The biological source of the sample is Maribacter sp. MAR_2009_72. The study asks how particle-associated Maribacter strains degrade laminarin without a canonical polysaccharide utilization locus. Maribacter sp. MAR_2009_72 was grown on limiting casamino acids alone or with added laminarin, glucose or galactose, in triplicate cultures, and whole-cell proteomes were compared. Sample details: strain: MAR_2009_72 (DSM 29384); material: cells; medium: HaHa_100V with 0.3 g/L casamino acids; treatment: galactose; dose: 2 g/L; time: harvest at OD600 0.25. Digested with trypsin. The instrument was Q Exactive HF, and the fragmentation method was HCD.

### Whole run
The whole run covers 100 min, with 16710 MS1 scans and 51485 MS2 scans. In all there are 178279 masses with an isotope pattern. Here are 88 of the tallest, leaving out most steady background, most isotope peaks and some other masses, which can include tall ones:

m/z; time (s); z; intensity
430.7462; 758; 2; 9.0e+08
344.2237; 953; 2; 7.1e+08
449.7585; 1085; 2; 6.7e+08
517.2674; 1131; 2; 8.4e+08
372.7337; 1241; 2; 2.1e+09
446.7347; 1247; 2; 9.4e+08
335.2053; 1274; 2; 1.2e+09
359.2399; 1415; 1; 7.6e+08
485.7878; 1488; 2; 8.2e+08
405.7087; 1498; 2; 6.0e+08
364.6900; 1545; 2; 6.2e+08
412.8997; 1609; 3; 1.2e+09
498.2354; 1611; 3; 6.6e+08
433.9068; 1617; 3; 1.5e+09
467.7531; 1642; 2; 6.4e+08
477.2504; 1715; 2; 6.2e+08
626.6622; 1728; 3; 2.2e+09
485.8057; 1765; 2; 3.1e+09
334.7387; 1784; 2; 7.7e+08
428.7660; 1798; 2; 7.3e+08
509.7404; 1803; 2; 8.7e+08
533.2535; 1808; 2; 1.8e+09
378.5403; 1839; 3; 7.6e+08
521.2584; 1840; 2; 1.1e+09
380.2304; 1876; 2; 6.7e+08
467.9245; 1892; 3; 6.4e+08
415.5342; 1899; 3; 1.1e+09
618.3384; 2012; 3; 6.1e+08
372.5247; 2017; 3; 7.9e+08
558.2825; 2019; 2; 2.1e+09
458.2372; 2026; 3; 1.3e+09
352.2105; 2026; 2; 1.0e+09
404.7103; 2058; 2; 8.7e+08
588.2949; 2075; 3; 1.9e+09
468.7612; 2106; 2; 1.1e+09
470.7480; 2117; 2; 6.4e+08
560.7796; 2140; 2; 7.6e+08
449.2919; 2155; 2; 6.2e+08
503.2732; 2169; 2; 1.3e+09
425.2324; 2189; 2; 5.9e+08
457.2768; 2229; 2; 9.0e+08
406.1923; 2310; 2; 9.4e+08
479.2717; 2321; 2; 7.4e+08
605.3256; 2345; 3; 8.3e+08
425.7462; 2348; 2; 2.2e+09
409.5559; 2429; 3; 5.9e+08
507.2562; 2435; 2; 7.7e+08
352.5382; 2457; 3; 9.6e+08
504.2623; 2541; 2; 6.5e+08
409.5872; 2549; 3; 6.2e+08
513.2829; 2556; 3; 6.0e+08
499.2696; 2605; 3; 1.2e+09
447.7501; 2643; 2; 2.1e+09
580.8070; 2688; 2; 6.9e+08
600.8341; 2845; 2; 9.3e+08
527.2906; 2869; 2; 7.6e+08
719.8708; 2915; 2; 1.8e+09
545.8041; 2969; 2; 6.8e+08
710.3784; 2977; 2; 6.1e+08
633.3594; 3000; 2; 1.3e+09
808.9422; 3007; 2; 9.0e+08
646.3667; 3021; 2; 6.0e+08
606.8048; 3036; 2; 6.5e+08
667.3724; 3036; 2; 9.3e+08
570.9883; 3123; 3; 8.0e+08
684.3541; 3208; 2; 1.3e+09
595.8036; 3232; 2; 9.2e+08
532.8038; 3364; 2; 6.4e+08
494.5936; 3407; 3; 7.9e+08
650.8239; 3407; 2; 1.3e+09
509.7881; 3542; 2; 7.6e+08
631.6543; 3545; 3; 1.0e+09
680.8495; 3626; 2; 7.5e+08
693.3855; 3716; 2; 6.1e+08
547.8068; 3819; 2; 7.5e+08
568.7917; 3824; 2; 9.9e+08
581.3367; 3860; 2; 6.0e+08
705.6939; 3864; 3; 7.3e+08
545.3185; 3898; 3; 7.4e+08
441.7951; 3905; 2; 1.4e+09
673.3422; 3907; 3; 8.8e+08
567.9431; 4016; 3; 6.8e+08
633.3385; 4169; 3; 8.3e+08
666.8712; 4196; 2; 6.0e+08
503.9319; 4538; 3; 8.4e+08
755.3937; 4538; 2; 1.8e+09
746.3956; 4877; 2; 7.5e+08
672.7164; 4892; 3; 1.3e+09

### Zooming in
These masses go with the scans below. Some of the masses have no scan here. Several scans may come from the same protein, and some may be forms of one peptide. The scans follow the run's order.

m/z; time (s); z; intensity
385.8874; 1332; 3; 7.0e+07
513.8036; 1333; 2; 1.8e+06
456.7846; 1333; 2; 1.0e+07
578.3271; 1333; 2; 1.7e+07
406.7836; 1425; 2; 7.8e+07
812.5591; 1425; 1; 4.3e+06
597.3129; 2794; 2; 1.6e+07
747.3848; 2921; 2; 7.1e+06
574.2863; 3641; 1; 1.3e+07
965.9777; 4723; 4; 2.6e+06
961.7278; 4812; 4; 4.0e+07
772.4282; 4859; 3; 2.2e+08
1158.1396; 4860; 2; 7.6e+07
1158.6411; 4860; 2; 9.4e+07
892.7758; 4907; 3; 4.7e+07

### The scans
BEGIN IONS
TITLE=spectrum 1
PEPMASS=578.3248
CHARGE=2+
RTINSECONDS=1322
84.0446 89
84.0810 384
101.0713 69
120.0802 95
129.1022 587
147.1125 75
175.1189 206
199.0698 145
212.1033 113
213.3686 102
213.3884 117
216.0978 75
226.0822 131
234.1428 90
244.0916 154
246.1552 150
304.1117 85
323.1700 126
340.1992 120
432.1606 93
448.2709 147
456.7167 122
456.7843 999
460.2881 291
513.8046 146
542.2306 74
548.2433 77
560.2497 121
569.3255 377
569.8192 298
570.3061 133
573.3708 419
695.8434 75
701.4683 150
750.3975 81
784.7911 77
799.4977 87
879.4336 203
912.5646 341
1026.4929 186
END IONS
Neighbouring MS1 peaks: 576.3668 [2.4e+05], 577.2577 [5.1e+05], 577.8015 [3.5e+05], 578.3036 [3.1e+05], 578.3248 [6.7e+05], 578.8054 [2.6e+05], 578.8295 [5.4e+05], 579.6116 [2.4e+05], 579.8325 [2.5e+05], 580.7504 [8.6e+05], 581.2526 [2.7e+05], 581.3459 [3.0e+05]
Hits:
* ENPNKLTIAR [very likely, 90%]
From: Beta sliding clamp (SAMN05192545_1914, A0ABY0UI14, Maribacter dokdonensis)
Assigned peaks: 175.12 is y1 | 246.16 is y2 | 460.29 is y4 | 573.37 is y5 | 701.47 is y6 | 912.56 is y8 | 456.78 is y8^2 | 513.80 is y9^2 | 244.09 is b2 | 448.27 is y8-17^2 | 226.08 is b2-18 | 216.10 is a2 | 569.33 is prec-18^2 | 569.82 is prec-17^2 | 212.10 is int(NP) | 340.20 is int(PNK) | 84.04 is imm(E-18) | 84.08 is imm(K-17)

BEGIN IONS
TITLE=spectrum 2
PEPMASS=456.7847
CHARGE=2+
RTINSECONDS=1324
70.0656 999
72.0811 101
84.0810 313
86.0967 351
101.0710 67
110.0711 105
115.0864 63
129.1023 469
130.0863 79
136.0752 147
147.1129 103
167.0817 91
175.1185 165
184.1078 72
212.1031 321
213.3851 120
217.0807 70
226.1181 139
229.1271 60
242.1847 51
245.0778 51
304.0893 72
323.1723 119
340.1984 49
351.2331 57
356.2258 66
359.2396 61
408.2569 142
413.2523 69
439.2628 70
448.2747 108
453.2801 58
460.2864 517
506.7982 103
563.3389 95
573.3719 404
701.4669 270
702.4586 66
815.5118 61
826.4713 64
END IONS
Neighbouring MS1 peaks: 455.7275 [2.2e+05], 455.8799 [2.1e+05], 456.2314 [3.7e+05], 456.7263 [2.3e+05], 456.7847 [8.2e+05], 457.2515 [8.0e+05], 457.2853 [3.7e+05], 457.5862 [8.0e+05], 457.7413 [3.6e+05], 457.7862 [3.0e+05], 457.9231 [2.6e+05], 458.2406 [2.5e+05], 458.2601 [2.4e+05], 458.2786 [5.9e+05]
Against scan 1, this peptide measures about 243.08 Da lighter. The two peak together, so the shorter may have broken off the longer in the ion source. Shared peaks include that scan's y1, y4, y5 and y6.
Hits:
* PNKLTIAR [near certain, 99%]
From: Beta sliding clamp (SAMN05192545_1914, A0ABY0UI14, Maribacter dokdonensis)
Assigned peaks: 175.12 is y1 | 359.24 is y3 | 460.29 is y4 | 573.37 is y5 | 701.47 is y6 | 351.23 is y6^2 | 815.51 is y7 | 408.26 is y7^2 | 212.10 is b2 | 340.20 is b3 | 453.28 is b4 | 229.13 is y2-17 | 323.17 is b3-17 | 184.11 is a2 | 448.27 is prec-17^2 | 242.18 is int(KL) | 356.23 is int(NKL) | 70.07 is imm(P) | 84.08 is imm(K-17) | 86.10 is imm(L/I)

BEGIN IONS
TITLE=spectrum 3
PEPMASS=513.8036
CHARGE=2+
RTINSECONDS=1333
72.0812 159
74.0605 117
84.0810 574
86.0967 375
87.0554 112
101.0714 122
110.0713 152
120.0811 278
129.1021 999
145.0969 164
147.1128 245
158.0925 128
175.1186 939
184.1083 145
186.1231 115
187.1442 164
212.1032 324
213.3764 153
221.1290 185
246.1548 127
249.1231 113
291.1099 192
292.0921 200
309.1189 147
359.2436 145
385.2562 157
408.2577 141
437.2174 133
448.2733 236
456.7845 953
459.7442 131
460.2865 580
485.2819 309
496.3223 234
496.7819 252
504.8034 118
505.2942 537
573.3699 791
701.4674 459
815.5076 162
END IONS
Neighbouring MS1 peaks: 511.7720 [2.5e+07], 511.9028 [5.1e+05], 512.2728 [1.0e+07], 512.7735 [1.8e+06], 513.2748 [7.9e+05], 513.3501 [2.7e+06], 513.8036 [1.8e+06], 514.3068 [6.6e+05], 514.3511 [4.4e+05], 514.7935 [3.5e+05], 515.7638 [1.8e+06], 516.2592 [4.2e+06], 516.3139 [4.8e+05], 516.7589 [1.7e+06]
Relative to scan 2, the neutral mass is about 114.04 Da heavier. Recurring here: scan 2's y1, y3, y4, y5, y6, y7 and y7^2.
Hits:
* NPNKLTIAR [near certain, 99%]
From: Beta sliding clamp (SAMN05192545_1914, A0ABY0UI14, Maribacter dokdonensis)
Assigned peaks: 175.12 is y1 | 246.15 is y2 | 359.24 is y3 | 460.29 is y4 | 573.37 is y5 | 701.47 is y6 | 815.51 is y7 | 408.26 is y7^2 | 456.78 is y8^2 | 212.10 is b2 | 158.09 is y1-17 | 448.27 is y8-17^2 | 309.12 is b3-17 | 437.22 is b4-17 | 87.06 is a1 | 184.11 is a2 | 504.80 is prec-18^2 | 505.29 is prec-17^2 | 74.06 is imm(T) | 84.08 is imm(K-17) | 86.10 is imm(L/I)

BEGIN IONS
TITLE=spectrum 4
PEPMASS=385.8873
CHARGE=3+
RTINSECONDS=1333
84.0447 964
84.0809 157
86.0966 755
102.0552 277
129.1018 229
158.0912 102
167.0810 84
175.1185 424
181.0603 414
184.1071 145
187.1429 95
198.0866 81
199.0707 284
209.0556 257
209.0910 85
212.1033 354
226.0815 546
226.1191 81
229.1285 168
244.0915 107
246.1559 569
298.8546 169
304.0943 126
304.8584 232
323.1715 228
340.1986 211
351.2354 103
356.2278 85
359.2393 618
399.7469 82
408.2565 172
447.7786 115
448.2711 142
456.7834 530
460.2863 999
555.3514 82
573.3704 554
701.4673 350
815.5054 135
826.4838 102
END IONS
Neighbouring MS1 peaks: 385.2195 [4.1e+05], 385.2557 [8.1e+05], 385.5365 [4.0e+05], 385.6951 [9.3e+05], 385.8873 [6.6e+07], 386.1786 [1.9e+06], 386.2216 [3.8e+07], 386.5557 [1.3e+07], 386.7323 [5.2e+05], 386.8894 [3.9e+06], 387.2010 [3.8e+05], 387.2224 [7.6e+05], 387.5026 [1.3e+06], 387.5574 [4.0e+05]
Same neutral mass as scan 1, at another charge and at about the same time. The peaks in common include that scan's b2, y1, y2, y4, y5, y6 and y8^2.
Hits:
* ENPNKLTIAR [near certain, 99%]
From: Beta sliding clamp (SAMN05192545_1914, A0ABY0UI14, Maribacter dokdonensis)
Assigned peaks: 175.12 is y1 | 246.16 is y2 | 359.24 is y3 | 460.29 is y4 | 573.37 is y5 | 701.47 is y6 | 351.24 is y6^2 | 815.51 is y7 | 408.26 is y7^2 | 456.78 is y8^2 | 304.86 is y8^3 | 244.09 is b2 | 158.09 is y1-17 | 229.13 is y2-17 | 399.75 is y7-17^2 | 447.78 is y8-18^2 | 448.27 is y8-17^2 | 226.08 is b2-18 | 102.06 is a1 | 184.11 is int(NP-28) | 212.10 is int(NP) | 340.20 is int(PNK) | 356.23 is int(NKL) | 84.04 is imm(E-18) | 84.08 is imm(K-17) | 86.10 is imm(L/I)

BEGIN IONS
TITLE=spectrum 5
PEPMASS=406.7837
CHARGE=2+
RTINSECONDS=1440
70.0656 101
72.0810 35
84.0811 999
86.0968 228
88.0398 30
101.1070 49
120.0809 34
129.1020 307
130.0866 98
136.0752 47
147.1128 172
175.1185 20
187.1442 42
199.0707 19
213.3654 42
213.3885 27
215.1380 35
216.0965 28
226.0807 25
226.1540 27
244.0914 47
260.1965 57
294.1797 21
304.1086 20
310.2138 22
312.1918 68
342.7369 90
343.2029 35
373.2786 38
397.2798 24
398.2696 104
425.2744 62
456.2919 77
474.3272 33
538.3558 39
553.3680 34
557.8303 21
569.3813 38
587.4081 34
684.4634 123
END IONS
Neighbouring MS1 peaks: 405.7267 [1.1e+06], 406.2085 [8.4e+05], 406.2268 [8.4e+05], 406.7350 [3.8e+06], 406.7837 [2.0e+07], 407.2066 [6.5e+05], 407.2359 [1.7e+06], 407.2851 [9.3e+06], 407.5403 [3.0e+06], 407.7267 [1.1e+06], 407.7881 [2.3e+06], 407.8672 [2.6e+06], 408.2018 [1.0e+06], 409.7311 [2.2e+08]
Hits:
* KPLTLLK [near certain, 99%]
From: Beta sliding clamp (SAMN05192545_1914, A0ABY0UI14, Maribacter dokdonensis)
Assigned peaks: 147.11 is y1 | 260.20 is y2 | 373.28 is y3 | 474.33 is y4 | 587.41 is y5 | 684.46 is y6 | 342.74 is y6^2 | 226.15 is b2 | 553.37 is b5 | 129.10 is y1-18 | 130.09 is y1-17 | 101.11 is a1 | 398.27 is prec-17^2 | 294.18 is int(PLT-18) | 312.19 is int(PLT) | 425.27 is int(PLTL) | 538.36 is int(PLTLL) | 70.07 is imm(P) | 84.08 is imm(K-17) | 86.10 is imm(L/I)

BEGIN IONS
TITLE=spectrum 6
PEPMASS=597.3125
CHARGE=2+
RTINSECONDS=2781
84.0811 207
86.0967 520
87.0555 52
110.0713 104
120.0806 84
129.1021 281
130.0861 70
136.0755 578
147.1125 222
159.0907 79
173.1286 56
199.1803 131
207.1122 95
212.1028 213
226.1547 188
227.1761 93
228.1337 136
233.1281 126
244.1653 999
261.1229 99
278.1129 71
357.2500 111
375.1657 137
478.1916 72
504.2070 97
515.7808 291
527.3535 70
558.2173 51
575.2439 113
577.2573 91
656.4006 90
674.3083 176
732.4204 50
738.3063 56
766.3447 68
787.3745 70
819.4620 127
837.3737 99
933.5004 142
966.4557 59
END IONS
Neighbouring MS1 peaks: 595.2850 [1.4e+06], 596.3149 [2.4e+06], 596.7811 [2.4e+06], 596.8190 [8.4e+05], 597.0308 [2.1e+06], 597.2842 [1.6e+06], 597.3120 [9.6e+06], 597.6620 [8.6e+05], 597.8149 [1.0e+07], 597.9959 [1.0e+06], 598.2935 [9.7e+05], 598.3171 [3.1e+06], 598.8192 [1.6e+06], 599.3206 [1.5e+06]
Hits:
* YPNYEAVIPK [near certain, 99%]
From: Beta sliding clamp (SAMN05192545_1914, A0ABY0UI14, Maribacter dokdonensis)
Assigned peaks: 147.11 is y1 | 244.17 is y2 | 357.25 is y3 | 527.35 is y5 | 656.40 is y6 | 819.46 is y7 | 933.50 is y8 | 515.78 is y9^2 | 261.12 is b2 | 375.17 is b3 | 738.31 is b6 | 837.37 is b7 | 129.10 is y1-18 | 130.09 is y1-17 | 226.15 is y2-18 | 233.13 is a2 | 212.10 is int(PN) | 278.11 is int(NY) | 478.19 is int(NYEA) | 504.21 is int(PNYE) | 575.24 is int(PNYEA) | 674.31 is int(PNYEAV) | 84.08 is imm(K-17) | 86.10 is imm(L/I) | 87.06 is imm(N) | 136.08 is imm(Y)

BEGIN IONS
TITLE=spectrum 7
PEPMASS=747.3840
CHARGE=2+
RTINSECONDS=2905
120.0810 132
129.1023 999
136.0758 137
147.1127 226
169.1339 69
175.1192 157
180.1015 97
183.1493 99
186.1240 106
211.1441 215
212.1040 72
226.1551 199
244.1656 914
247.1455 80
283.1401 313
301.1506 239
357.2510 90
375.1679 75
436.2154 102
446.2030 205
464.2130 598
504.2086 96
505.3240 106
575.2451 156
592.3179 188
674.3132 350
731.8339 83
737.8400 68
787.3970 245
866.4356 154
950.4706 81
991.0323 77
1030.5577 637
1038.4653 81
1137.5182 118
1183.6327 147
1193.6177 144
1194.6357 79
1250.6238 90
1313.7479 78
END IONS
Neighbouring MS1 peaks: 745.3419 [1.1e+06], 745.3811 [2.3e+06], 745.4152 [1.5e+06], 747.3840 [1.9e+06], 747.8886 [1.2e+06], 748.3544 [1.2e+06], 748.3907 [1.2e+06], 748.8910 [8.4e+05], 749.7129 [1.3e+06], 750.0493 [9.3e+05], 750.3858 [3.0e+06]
Against scan 6, this peptide measures about 300.14 Da heavier. The peaks in common include scan 6's y1, y2 and y3. Moved by the same mass: that scan's b6 to 1038.47 (b9 here), b7 to 1137.52 (b10 here).
Hits:
* DGKYPNYEAVIPK [near certain, 99%]
From: Beta sliding clamp (SAMN05192545_1914, A0ABY0UI14, Maribacter dokdonensis)
Assigned peaks: 147.11 is y1 | 244.17 is y2 | 357.25 is y3 | 1030.56 is y9 | 1193.62 is y10 | 301.15 is b3 | 464.21 is b4 | 1038.47 is b9 | 1137.52 is b10 | 129.10 is y1-18 | 226.16 is y2-18 | 283.14 is b3-18 | 446.20 is b4-18 | 183.15 is int(IP-28) | 186.12 is int(GK) | 211.14 is int(IP) | 212.10 is int(PN) | 375.17 is int(YPN) | 504.21 is int(PNYE) | 575.25 is int(PNYEA) | 674.31 is int(PNYEAV) | 136.08 is imm(Y)

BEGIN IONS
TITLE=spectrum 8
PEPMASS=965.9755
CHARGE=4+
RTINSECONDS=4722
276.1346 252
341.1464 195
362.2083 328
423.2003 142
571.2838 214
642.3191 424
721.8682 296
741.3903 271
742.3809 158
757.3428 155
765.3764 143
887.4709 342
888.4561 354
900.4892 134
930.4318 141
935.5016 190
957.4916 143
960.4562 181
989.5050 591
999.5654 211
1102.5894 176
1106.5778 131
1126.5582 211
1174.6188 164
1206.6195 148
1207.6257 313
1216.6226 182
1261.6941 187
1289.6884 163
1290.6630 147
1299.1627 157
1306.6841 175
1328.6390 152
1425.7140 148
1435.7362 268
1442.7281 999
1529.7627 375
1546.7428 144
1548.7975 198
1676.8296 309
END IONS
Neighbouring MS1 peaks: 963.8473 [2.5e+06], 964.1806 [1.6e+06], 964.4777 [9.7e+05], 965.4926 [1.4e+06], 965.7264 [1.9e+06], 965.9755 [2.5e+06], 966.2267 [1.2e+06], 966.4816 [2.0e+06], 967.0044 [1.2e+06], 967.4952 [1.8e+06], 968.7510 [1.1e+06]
Hits:
* TIFAAGNDDLRPVM(+15.99)SGVFFQFSPENLTFVATDAHK via the M+2 peak [likely, 70%]
* TIFAAGN(+0.98)DDLRPVM(+15.99)SGVFFQFSPENLTFVATDAHK via the M+1 peak [long shot, 15%]
The 1 Da shift has two readings: isotope or deamidation.
From: Beta sliding clamp (SAMN05192545_1914, A0ABY0UI14, Maribacter dokdonensis)
Assigned peaks (top candidate): 571.28 is y5 | 642.32 is y6 | 741.39 is y7 | 888.46 is y8 | 989.51 is y9 | 1102.59 is y10 | 1216.62 is y11 | 1442.73 is y13 | 721.87 is y13^2 | 1529.76 is y14 | 765.38 is y14^2 | 1676.83 is y15 | 362.21 is b3 | 1328.64 is y12-17 | 1425.71 is y13-17 | 276.13 is int(FQ) | 341.15 is int(PEN) | 423.20 is int(FFQ)

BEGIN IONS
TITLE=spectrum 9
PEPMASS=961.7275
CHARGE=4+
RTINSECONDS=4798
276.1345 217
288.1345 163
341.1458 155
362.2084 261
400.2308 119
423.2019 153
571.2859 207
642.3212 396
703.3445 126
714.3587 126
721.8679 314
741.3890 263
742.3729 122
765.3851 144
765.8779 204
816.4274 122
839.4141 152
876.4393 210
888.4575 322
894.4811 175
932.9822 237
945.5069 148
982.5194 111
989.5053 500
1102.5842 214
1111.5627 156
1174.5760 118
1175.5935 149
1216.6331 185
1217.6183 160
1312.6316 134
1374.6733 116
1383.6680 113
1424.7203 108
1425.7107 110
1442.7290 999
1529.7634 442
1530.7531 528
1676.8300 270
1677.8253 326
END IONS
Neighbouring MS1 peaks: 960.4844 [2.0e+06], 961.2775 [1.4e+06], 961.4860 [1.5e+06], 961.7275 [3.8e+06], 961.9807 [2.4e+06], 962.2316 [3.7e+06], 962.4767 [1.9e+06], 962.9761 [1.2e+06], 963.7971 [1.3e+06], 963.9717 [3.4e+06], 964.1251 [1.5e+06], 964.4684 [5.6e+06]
Hits:
* TIFAAGNDDLRPVMSGVFFQFSPENLTFVATDAHK via the M+1 peak [very likely, 85%]
From: Beta sliding clamp (SAMN05192545_1914, A0ABY0UI14, Maribacter dokdonensis)
Assigned peaks: 571.29 is y5 | 642.32 is y6 | 741.39 is y7 | 888.46 is y8 | 989.51 is y9 | 1102.58 is y10 | 1216.63 is y11 | 1442.73 is y13 | 721.87 is y13^2 | 1529.76 is y14 | 765.39 is y14^2 | 1676.83 is y15 | 362.21 is b3 | 1174.58 is b11 | 1424.72 is y13-18 | 1425.71 is y13-17 | 742.37 is b14-18^2 | 276.13 is int(FQ) | 341.15 is int(PEN) | 423.20 is int(FFQ) | 1677.83 is y15 13C

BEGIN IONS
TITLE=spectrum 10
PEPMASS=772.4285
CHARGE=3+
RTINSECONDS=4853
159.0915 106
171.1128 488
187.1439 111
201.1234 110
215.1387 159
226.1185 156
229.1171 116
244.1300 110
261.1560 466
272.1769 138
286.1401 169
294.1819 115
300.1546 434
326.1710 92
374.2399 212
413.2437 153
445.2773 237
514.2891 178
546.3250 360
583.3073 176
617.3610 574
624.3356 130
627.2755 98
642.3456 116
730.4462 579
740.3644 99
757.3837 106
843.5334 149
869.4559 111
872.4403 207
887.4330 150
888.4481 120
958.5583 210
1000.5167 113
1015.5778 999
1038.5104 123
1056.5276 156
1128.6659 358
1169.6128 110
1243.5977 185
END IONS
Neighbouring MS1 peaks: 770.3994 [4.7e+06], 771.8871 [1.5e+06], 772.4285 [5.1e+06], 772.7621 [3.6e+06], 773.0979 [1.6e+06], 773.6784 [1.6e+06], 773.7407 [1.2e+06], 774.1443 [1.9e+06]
Hits:
* AVELTSPSSTTLLGDILATAINK [near certain, 99%]
From: Beta sliding clamp (SAMN05192545_1914, A0ABY0UI14, Maribacter dokdonensis)
Assigned peaks: 261.16 is y2 | 374.24 is y3 | 445.28 is y4 | 546.33 is y5 | 617.36 is y6 | 730.45 is y7 | 843.53 is y8 | 958.56 is y9 | 1015.58 is y10 | 1128.67 is y11 | 171.11 is b2 | 300.15 is b3 | 413.24 is b4 | 514.29 is b5 | 872.44 is b9 | 244.13 is y2-17 | 583.31 is b6-18 | 1056.53 is b11-18 | 1169.61 is b12-18 | 187.14 is int(LT-28) | 201.12 is int(VE-28) | 215.14 is int(LT) | 229.12 is int(VE) | 286.14 is int(TSP)
Further peaks fit a co-eluting peptide: LWDQLFIMSDFK (2+, m/z 771.89): 294.18 is y2 | 740.36 is y6 | 887.43 is y7 | 1000.52 is y8 | 1243.60 is y10

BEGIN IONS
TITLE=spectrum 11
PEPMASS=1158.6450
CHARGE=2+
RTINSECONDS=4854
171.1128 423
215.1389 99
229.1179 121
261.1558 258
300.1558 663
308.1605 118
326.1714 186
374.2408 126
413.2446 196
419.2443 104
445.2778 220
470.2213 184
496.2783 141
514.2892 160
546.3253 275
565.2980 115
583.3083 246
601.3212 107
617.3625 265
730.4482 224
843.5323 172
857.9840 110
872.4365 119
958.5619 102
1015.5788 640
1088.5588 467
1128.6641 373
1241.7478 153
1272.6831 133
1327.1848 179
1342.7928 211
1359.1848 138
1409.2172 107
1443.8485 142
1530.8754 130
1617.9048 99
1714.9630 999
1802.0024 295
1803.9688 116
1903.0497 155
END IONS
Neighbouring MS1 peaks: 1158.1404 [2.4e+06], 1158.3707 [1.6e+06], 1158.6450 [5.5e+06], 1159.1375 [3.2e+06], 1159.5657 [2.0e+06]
Hits:
* AVELTSPSSTTLLGDILATAINK via the M+1 peak [near certain, 99%]
From: Beta sliding clamp (SAMN05192545_1914, A0ABY0UI14, Maribacter dokdonensis)
Assigned peaks: 261.16 is y2 | 374.24 is y3 | 445.28 is y4 | 546.33 is y5 | 617.36 is y6 | 730.45 is y7 | 843.53 is y8 | 958.56 is y9 | 1015.58 is y10 | 1128.66 is y11 | 1241.75 is y12 | 1342.79 is y13 | 1443.85 is y14 | 1530.88 is y15 | 1617.90 is y16 | 1714.96 is y17 | 857.98 is y17^2 | 1802.00 is y18 | 1903.05 is y19 | 171.11 is b2 | 300.16 is b3 | 413.24 is b4 | 514.29 is b5 | 601.32 is b6 | 872.44 is b9 | 496.28 is b5-18 | 583.31 is b6-18 | 215.14 is int(LT) | 229.12 is int(VE)

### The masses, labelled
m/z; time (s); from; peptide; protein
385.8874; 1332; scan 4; ENPNKLTIAR; Beta sliding clamp (A0ABY0UI14)
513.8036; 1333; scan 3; NPNKLTIAR; Beta sliding clamp (A0ABY0UI14)
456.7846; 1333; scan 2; PNKLTIAR; Beta sliding clamp (A0ABY0UI14)
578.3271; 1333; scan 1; ENPNKLTIAR; Beta sliding clamp (A0ABY0UI14)
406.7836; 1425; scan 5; KPLTLLK; Beta sliding clamp (A0ABY0UI14)
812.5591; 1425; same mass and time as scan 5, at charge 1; KPLTLLK; Beta sliding clamp (A0ABY0UI14)
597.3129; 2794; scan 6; YPNYEAVIPK; Beta sliding clamp (A0ABY0UI14)
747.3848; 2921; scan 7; DGKYPNYEAVIPK; Beta sliding clamp (A0ABY0UI14)
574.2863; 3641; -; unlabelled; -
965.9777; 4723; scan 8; TIFAAGNDDLRPVM(+15.99)SGVFFQFSPENLTFVATDAHK via the M+2 peak (uncertain); Beta sliding clamp (A0ABY0UI14)
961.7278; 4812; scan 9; TIFAAGNDDLRPVMSGVFFQFSPENLTFVATDAHK via the M+1 peak; Beta sliding clamp (A0ABY0UI14)
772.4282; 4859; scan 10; AVELTSPSSTTLLGDILATAINK; Beta sliding clamp (A0ABY0UI14)
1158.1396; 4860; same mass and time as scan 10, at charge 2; AVELTSPSSTTLLGDILATAINK; Beta sliding clamp (A0ABY0UI14)
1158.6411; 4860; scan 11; AVELTSPSSTTLLGDILATAINK via the M+1 peak; Beta sliding clamp (A0ABY0UI14)
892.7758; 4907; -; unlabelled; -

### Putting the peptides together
- Scans 1, 2, 3, 4, 5, 6, 7, 8, 9, 10 and 11: 8 peptides of Beta sliding clamp (SAMN05192545_1914, A0ABY0UI14, Maribacter dokdonensis). These scans cover residues 118-175, 197-203 and 237-259 of its 372 residues.